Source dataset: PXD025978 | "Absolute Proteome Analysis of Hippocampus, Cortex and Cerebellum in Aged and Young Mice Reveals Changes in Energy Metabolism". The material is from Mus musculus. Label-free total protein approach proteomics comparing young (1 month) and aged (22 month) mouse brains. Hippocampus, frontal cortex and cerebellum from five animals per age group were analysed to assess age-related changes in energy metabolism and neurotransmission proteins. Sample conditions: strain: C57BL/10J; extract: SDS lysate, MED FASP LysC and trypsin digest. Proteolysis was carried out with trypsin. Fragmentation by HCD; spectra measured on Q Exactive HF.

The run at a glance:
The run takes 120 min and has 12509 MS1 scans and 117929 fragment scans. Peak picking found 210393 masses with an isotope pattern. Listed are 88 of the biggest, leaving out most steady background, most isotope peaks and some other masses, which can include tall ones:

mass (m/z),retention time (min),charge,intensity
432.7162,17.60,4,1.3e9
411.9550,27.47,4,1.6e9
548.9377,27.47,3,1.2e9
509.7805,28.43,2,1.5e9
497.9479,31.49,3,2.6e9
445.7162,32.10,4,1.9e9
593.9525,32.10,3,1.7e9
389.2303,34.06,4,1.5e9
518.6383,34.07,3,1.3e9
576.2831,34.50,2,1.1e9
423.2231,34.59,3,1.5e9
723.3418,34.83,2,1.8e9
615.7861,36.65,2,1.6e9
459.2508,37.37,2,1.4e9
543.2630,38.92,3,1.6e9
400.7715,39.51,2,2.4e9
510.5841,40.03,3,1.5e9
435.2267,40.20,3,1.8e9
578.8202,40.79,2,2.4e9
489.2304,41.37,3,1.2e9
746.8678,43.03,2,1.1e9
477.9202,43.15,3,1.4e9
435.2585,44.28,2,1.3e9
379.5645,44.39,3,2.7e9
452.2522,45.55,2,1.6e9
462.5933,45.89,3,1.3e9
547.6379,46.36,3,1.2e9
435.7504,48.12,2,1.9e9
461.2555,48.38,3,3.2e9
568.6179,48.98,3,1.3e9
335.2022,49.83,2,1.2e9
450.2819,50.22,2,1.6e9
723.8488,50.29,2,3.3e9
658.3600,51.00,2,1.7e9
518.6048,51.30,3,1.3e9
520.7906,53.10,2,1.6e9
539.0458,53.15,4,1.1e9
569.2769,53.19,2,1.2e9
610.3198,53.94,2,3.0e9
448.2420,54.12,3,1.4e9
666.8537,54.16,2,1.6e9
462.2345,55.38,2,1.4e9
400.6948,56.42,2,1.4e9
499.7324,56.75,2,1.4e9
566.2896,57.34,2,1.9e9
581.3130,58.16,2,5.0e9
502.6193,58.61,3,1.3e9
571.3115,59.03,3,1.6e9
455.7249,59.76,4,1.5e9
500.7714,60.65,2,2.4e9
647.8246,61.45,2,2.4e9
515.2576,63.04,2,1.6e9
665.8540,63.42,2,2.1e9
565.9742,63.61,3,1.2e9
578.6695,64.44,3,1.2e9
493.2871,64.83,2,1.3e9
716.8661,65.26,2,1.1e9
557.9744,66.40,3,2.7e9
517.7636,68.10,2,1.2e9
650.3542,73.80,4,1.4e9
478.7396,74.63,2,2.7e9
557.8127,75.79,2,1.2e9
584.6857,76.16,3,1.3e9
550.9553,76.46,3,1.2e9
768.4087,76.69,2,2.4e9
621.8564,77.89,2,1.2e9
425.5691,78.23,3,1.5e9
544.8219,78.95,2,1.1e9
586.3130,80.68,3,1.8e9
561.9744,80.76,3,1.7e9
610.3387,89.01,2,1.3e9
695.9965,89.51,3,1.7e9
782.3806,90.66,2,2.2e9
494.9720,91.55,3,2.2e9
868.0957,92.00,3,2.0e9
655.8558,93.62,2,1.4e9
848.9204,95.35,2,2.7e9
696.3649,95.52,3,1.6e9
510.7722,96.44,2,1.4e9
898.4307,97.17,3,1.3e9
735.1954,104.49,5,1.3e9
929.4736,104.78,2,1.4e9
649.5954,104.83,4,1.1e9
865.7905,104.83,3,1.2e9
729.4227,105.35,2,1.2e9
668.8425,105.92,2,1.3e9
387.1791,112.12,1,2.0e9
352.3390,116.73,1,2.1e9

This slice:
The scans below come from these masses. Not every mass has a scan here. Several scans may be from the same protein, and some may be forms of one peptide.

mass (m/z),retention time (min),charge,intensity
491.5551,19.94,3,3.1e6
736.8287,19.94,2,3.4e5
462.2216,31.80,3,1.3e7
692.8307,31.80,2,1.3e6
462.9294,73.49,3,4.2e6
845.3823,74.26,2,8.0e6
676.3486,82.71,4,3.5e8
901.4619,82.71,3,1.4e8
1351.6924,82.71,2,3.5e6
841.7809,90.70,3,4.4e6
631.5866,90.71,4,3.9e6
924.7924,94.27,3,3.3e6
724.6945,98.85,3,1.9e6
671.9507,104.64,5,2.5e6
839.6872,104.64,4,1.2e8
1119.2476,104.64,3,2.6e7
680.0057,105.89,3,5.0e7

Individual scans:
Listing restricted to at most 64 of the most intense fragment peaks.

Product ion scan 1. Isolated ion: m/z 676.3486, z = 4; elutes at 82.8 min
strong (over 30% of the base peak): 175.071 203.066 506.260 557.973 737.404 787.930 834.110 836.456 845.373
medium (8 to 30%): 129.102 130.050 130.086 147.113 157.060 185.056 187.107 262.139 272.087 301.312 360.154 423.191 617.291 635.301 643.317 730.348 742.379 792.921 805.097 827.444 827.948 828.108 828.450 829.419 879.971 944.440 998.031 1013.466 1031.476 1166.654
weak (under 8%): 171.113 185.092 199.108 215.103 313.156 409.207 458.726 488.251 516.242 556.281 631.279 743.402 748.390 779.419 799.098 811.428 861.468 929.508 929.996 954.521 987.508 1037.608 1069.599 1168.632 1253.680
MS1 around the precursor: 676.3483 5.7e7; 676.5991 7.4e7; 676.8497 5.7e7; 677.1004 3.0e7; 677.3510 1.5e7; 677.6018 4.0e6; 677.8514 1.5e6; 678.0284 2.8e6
Hits:
* DSSGQRVDVSPTSQRLQLLEPFDK: 0.99
From: Aconitate hydratase, mitochondrial (Aco2, Q99KI0)
Fragment matches: 836.456 y14++ | 506.260 y4 | 175.071 a2 | 845.373 b8 | 834.110 y22+++ | 557.973 y14+++ | 787.930 y13++ | 737.404 y12++ | 203.066 b2 | 1031.476 b10 | 262.139 y2 | 944.440 b9 | 805.097 y21+++ | 879.971 y15++ | 828.450 y14-NH3++ M+1 | 360.154 PFD internal | 147.113 y1 | 185.056 b2-H2O | 1013.466 b10-H2O | 827.948 y14-NH3++ | 730.348 b7 | 272.087 b3-H2O | 635.301 y5 | 827.444 y14-H2O++ | 617.291 y5-H2O | 129.102 y1-H2O | 130.086 y1-NH3 | 187.107 VS internal | 423.191 b8++ | 748.390 y6 | 861.468 y7 | 743.402 y19+++ | 631.279 b6 | 929.508 y16++ | 488.251 y4-H2O | 171.113 PT-CO internal | 199.108 PT internal | 779.419 y13-NH3++ | 215.103 VD internal | 409.207 y3 | 516.242 b10++ | 185.092 SP internal

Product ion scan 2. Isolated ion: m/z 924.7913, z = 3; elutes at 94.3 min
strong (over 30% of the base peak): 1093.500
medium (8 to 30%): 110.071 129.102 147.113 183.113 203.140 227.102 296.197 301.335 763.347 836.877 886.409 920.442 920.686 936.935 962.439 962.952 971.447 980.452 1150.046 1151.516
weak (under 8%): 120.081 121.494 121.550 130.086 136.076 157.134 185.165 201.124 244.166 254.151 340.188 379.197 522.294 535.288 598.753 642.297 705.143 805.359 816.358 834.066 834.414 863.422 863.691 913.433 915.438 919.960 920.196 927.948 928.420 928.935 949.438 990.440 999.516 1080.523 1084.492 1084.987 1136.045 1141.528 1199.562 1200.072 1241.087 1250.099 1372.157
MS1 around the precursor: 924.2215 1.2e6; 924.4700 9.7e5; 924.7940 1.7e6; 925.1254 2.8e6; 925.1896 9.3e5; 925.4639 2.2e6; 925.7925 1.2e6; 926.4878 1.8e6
Hits:
* NFTGRNDANPETHAFVTSPEIVTALA: 0.90
From: Aconitate hydratase, mitochondrial (Aco2, Q99KI0)
Fragment matches: 1093.500 b20++ | 980.452 b18++ | 1150.046 b21++ | 971.447 b18-H2O++ | 886.409 b16++ | 227.102 PE internal | 936.935 b17++ | 836.877 b15++ | 183.113 VT-H2O internal | 962.439 a9 | 203.140 y2 | 763.347 b14++ | 110.071 imm(H) | 990.440 b9 | 1141.528 b21-NH3++ | 928.420 b17-NH3++ | 1084.987 b20-NH3++ | 1241.087 b23-H2O++ | 1250.099 b23++ | 120.081 imm(F) | 340.188 PEI internal | 201.124 VT internal | 805.359 b7 | 1084.492 b20-H2O++

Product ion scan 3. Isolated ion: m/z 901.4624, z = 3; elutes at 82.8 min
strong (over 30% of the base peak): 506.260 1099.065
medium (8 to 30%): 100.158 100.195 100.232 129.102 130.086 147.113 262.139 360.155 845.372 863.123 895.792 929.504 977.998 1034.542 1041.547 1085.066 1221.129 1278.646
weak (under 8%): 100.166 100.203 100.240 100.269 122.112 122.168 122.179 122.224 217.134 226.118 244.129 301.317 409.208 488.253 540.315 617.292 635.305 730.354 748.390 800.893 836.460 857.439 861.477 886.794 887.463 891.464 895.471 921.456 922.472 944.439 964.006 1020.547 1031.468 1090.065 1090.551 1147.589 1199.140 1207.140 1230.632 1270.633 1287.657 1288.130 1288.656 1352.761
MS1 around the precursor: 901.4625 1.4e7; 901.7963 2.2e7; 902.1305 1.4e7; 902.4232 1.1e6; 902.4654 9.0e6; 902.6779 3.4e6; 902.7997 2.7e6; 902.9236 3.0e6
The same neutral mass as scan 1, in a different charge state and at about the same time. Recurring here: that scan's y2, y3, y4, y5, y6, y7, y14++ and y16++.
Hits:
* DSSGQRVDVSPTSQRLQLLEPFDK: 0.99
From: Aconitate hydratase, mitochondrial (Aco2, Q99KI0)
Fragment matches: 1099.065 b20++ | 506.260 y4 | 1278.646 b23++ | 262.139 y2 | 895.792 precursor-NH3+++ | 147.113 y1 | 863.123 y23+++ | 1034.542 b19++ | 1221.129 b22++ | 845.372 b8 | 360.155 PFD internal | 130.086 y1-NH3 | 129.102 y1-H2O | 929.504 y16++ | 977.998 b18++ | 635.305 y5 | 921.456 b17++ | 895.471 precursor-H2O+++ | 1207.140 y21++ | 1090.551 b20-NH3++ | 617.292 y5-H2O | 409.208 y3 | 1031.468 b10 | 244.129 y2-H2O | 488.253 y4-H2O | 800.893 b15++ | 748.390 y6 | 944.439 b9 | 730.354 b7 | 861.477 y7 | 1147.589 b21++ | 836.460 y14++ | 857.439 b16++ | 1090.065 b20-H2O++

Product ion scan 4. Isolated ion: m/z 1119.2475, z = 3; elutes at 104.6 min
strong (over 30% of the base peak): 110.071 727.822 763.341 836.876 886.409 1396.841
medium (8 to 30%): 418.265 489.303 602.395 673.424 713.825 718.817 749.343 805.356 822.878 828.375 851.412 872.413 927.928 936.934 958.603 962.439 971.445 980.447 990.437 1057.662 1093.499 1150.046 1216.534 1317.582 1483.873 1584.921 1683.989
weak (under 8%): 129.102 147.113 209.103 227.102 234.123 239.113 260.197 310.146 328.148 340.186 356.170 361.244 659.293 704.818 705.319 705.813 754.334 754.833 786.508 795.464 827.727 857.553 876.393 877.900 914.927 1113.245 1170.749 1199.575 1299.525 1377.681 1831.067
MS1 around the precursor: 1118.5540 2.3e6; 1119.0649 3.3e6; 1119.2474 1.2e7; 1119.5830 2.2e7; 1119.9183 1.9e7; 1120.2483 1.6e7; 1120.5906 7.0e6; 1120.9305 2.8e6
Compared with scan 2, the neutral mass is about 583.37 Da heavier. The peaks in common include scan 2's b9, b14++, b15++, b16++, b17++, b18++, b20++ and b21++. Moved by the same mass: that scan's y2 to 786.508 (y8 here).
Hits:
* NFTGRNDANPETHAFVTSPEIVTALAIAGTLK: 0.99
From: Aconitate hydratase, mitochondrial (Aco2, Q99KI0)
Fragment matches: 763.341 b14++ | 836.876 b15++ | 886.409 b16++ | 727.822 b13++ | 1396.841 y14 | 110.071 imm(H) | 990.437 b9 | 927.928 b17-H2O++ | 1584.921 y16 | 718.817 b13-H2O++ | 489.303 y5 | 962.439 a9 | 971.445 b18-H2O++ | 980.447 b18++ | 805.356 b7 | 1483.873 y15 | 936.934 b17++ | 1216.534 b11 | 1317.582 b12 | 418.265 y4 | 1093.499 b20++ | 673.424 y7 | 1057.662 y11 | 1683.989 y17 | 1150.046 b21++ | 227.102 PE internal | 1831.067 y18 | 147.113 y1 | 786.508 y8 | 754.833 b14-NH3++ | 260.197 y2 | 857.553 y9 | 877.900 b16-NH3++ | 209.103 HA internal | 1199.575 b22++ | 659.293 b12++ | 1113.245 precursor-H2O+++ | 876.393 b8 | 234.123 a2 | 361.244 y3 | 129.102 y1-H2O | 340.186 PEI internal | 1377.681 b26++ | 754.334 b14-H2O++ | 1170.749 y12 | 328.148 PET internal | 356.170 HAF internal | 239.113 TH internal

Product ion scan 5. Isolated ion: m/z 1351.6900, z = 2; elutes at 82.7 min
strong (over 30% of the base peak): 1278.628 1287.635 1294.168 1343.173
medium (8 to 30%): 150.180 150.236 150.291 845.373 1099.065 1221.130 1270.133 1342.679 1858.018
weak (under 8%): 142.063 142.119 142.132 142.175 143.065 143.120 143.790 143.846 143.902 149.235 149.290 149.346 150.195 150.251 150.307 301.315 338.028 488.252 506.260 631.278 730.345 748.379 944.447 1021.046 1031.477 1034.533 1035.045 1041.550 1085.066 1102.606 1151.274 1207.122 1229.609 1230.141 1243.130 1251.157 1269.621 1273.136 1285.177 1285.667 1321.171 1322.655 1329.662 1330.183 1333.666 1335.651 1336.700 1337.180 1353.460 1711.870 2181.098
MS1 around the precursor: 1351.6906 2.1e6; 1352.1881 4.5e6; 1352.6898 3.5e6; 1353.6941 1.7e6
Same neutral mass as scan 3, in a different charge state and at about the same time. Recurring here: that scan's b10, b19++, b20++, b22++, b23++, y4, y6 and y21++.
Hits:
* DSSGQRVDVSPTSQRLQLLEPFDK: 0.99
From: Aconitate hydratase, mitochondrial (Aco2, Q99KI0)
Fragment matches: 1278.628 b23++ | 1343.173 precursor-NH3++ | 1294.168 y23++ | 845.373 b8 | 1342.679 precursor-H2O++ | 1099.065 b20++ | 1858.018 y16 | 1221.130 b22++ | 1270.133 b23-NH3++ | 506.260 y4 | 730.345 b7 | 1285.667 y23-NH3++ | 944.447 b9 | 1269.621 b23-H2O++ | 1207.122 y21++ | 1285.177 y23-H2O++ | 1102.606 y9 | 631.278 b6 | 748.379 y6 | 488.252 y4-H2O | 1034.533 b19++ | 1031.477 b10

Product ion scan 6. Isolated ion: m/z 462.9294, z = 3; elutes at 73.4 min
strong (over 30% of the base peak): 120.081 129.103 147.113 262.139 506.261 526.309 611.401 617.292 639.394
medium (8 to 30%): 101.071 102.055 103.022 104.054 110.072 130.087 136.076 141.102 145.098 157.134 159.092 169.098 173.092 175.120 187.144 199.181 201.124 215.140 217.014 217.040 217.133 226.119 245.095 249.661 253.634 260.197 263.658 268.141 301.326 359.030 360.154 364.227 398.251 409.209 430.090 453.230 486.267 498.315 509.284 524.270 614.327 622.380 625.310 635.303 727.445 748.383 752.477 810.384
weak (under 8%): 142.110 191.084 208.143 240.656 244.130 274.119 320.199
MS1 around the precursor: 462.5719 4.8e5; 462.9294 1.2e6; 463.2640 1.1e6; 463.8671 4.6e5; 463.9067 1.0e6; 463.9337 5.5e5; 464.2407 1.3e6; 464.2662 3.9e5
Against scan 1, this peptide measures about 1315.60 Da lighter. Shared peaks include that scan's y1, y2, y3, y4, y5 and y6.
Hits:
* QRLQLLEPFDK: 0.99
From: Aconitate hydratase, mitochondrial (Aco2, Q99KI0)
Fragment matches: 506.261 y4 | 120.081 imm(F) | 526.309 b4 | 639.394 b5 | 147.113 y1 | 262.139 y2 | 129.103 y1-H2O | 617.292 y5-H2O | 611.401 a5 | 130.087 y1-NH3 | 263.658 b4++ | 360.154 PFD internal | 102.055 imm(E) | 409.209 y3 | 509.284 b4-NH3 | 398.251 b3 | 748.383 y6 | 101.071 a1 | 253.634 y4++ | 635.303 y5 | 486.267 y8-H2O++ | 752.477 b6 | 498.315 a4 | 268.141 b2-NH3 | 244.130 y2-H2O | 320.199 b5++

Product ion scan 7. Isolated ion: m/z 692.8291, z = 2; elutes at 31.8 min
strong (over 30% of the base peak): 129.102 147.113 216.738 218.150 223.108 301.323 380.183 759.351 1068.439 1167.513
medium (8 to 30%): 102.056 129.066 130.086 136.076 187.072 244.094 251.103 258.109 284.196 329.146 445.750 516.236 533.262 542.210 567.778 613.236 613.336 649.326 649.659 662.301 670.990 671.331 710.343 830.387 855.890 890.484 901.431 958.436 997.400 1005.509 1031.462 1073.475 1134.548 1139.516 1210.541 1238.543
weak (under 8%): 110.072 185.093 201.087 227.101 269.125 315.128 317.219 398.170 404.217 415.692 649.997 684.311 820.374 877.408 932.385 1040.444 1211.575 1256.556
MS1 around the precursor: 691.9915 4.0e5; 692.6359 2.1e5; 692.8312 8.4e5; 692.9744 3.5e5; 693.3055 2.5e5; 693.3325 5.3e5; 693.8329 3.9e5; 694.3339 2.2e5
Hits:
* SYEDMGRSAAVAK: 0.99
From: Aconitate hydratase, mitochondrial (Aco2, Q99KI0)
Fragment matches: 218.150 y2 | 147.113 y1 | 129.102 y1-H2O | 223.108 a2 | 1167.513 b11 | 1068.439 b10 | 1238.543 b12 | 130.086 y1-NH3 | 251.103 b2 | 1139.516 a11 | 1134.548 y11 | 649.326 y12++ | 890.484 y9 | 567.778 y11++ | 136.076 imm(Y) | 445.750 y9++ | 1005.509 y10 | 102.056 imm(E) | 997.400 b9 | 684.311 precursor-NH3++ | 317.219 y3 | 1040.444 a10

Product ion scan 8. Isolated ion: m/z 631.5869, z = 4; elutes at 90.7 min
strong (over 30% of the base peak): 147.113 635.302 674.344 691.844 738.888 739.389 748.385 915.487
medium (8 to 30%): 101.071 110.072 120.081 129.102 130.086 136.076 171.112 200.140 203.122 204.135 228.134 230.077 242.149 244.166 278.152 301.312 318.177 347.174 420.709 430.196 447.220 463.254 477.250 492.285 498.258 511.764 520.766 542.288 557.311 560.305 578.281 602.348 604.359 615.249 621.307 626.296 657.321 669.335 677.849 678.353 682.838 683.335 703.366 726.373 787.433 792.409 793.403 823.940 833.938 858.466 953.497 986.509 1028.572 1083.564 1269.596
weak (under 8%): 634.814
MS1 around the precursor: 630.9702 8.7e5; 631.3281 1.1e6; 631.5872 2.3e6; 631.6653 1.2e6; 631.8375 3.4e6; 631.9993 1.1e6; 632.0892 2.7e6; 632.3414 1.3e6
Hits:
* FRGHLDNISN(+0.98)NLLIGAINIENGK: 0.85
* FRGHLDNISNN(+0.98)LLIGAINIENGK: 0.10
From: Aconitate hydratase, mitochondrial (Aco2, Q99KI0)
Fragment matches for the first candidate: 635.302 b11++ | 691.844 b12++ | 915.487 y9 | 674.344 y6 | 147.113 y1 | 748.385 b13++ | 120.081 imm(F) | 626.296 b11-H2O++ | 1028.572 y10 | 447.220 y4 | 787.433 y7 | 129.102 y1-H2O | 477.250 b8++ | 318.177 y3 | 130.086 y1-NH3 | 542.288 y5-H2O | 110.072 imm(H) | 228.134 NI internal | 953.497 b8 | 726.373 b6 | 683.335 b12-NH3++ | 520.766 b9++ | 420.709 b7++ | 242.149 IGA internal | 560.305 y5 | 682.838 b12-H2O++ | 171.112 IG internal | 200.140 NI-CO internal | 858.466 y8 | 511.764 b9-H2O++ | 430.196 y4-NH3 | 498.258 b4 | 657.321 y6-NH3 | 204.135 y2 | 230.077 DN internal | 578.281 b10++ | 1269.596 b11

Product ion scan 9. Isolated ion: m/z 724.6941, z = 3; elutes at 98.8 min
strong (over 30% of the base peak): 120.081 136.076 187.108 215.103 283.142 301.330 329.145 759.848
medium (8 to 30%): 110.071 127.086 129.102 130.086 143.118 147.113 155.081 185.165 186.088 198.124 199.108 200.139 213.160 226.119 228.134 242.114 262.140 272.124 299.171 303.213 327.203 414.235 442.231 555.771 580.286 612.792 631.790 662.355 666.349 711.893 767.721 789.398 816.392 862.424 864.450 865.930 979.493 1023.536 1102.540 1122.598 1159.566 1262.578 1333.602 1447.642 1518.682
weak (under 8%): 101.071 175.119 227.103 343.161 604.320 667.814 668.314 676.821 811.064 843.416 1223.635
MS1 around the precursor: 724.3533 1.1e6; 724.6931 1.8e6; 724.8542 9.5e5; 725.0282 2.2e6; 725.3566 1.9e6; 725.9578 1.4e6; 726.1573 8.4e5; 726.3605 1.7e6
Hits:
* DVGGIVLANACGPCIGQWDRK: 0.99
From: Aconitate hydratase, mitochondrial (Aco2, Q99KI0)
Fragment matches: 187.108 a2 | 329.145 b4 | 759.848 y14++ | 215.103 b2 | 816.392 y15++ | 1262.578 y11 | 1159.566 y10 | 228.134 GGI internal | 147.113 y1 | 865.930 y16++ | 789.398 y6 | 442.231 b5 | 414.235 a5 | 185.165 IV-CO internal | 213.160 IV internal | 303.213 y2 | 129.102 y1-H2O | 327.203 VGGI internal | 979.493 y19++ | 1102.540 y9 | 127.086 GP-CO internal | 130.086 y1-NH3 | 186.088 AN internal | 155.081 GP internal | 1447.642 y13 | 1333.602 y12 | 580.286 y10++ | 1518.682 y14 | 299.171 LAN internal | 272.124 b3 | 631.790 y11++ | 101.071 imm(Q) | 604.320 y4

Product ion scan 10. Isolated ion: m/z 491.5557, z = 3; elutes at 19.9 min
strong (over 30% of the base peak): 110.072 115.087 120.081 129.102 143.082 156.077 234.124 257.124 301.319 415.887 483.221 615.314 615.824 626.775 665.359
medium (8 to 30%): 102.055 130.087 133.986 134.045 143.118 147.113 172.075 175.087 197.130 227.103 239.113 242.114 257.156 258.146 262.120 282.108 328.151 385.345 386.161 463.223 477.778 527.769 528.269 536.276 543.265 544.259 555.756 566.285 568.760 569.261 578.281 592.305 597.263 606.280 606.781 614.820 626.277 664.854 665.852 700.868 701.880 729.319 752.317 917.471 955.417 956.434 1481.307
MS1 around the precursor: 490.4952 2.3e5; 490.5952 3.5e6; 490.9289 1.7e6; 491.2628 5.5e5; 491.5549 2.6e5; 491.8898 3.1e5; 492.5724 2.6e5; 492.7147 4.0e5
Hits:
* NFTGRNDANPETH: 0.99
From: Aconitate hydratase, mitochondrial (Aco2, Q99KI0)
Fragment matches: 156.077 y1 | 234.124 a2 | 110.072 imm(H) | 120.081 imm(F) | 257.124 y2 | 483.221 y4 | 606.781 y11++ M+1 | 606.280 y11++ | 242.114 y4++ | 597.263 y5 | 328.151 PET internal | 544.259 b10++ | 239.113 y2-H2O | 262.120 b2 | 555.756 y10++ | 386.161 y3 | 102.055 imm(E)

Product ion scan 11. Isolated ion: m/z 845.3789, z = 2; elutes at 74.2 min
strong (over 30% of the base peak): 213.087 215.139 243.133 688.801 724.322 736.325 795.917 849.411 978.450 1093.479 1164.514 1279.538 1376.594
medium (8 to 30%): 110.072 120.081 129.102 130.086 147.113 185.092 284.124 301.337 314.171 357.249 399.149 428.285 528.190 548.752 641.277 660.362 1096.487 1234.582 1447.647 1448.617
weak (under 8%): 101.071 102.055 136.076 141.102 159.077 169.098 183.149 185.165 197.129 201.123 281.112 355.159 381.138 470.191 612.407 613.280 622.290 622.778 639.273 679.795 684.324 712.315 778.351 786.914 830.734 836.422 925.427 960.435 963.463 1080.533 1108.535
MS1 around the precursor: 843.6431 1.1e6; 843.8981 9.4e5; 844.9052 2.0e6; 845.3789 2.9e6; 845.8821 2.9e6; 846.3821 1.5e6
Hits:
* LEAPDADELPRSDFD: 0.90
From: Aconitate hydratase, mitochondrial (Aco2, Q99KI0)
Fragment matches: 243.133 b2 | 736.325 y6 | 688.801 y12++ | 1376.594 y12 | 215.139 a2 | 1093.479 y9 | 1164.514 y10 | 724.322 y13++ | 849.411 y7 | 978.450 y8 | 1279.538 y11 | 213.087 PD internal | 284.124 APD internal | 399.149 PDAD internal | 314.171 b3 | 120.081 imm(F) | 641.277 PDADEL internal | 528.190 PDADE internal | 185.092 PD-CO internal | 679.795 y12-H2O++ | 960.435 y8-H2O | 141.102 AP-CO internal | 281.112 y2 | 712.315 b7 | 355.159 APDA internal | 639.273 y5 | 169.098 AP internal | 102.055 imm(E) | 684.324 a7

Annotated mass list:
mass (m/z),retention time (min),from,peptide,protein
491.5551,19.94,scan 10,NFTGRNDANPETH,Aco2
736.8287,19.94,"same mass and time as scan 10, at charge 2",NFTGRNDANPETH,Aco2
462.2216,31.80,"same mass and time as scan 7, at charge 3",SYEDMGRSAAVAK,Aco2
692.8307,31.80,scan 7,SYEDMGRSAAVAK,Aco2
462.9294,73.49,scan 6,QRLQLLEPFDK,Aco2
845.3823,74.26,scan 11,LEAPDADELPRSDFD,Aco2
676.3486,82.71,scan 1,DSSGQRVDVSPTSQRLQLLEPFDK,Aco2
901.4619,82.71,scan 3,DSSGQRVDVSPTSQRLQLLEPFDK,Aco2
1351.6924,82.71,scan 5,DSSGQRVDVSPTSQRLQLLEPFDK,Aco2
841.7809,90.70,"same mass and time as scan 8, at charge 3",FRGHLDNISN(+0.98)NLLIGAINIENGK (site uncertain),Aco2
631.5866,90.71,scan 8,FRGHLDNISN(+0.98)NLLIGAINIENGK (site uncertain),Aco2
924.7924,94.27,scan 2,NFTGRNDANPETHAFVTSPEIVTALA,Aco2
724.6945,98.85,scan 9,DVGGIVLANACGPCIGQWDRK,Aco2
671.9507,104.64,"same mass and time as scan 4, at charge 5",NFTGRNDANPETHAFVTSPEIVTALAIAGTLK,Aco2
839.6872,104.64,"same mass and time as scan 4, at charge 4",NFTGRNDANPETHAFVTSPEIVTALAIAGTLK,Aco2
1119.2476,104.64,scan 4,NFTGRNDANPETHAFVTSPEIVTALAIAGTLK,Aco2
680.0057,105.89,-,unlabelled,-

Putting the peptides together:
- Scans 1, 2, 3, 4, 5, 6, 7, 8, 9, 10 and 11: 9 peptides of Aconitate hydratase, mitochondrial (Aco2, Q99KI0). These scans cover residues 389-401, 438-458, 475-506, 524-538, 550-573 and 606-628 of its 780 residues.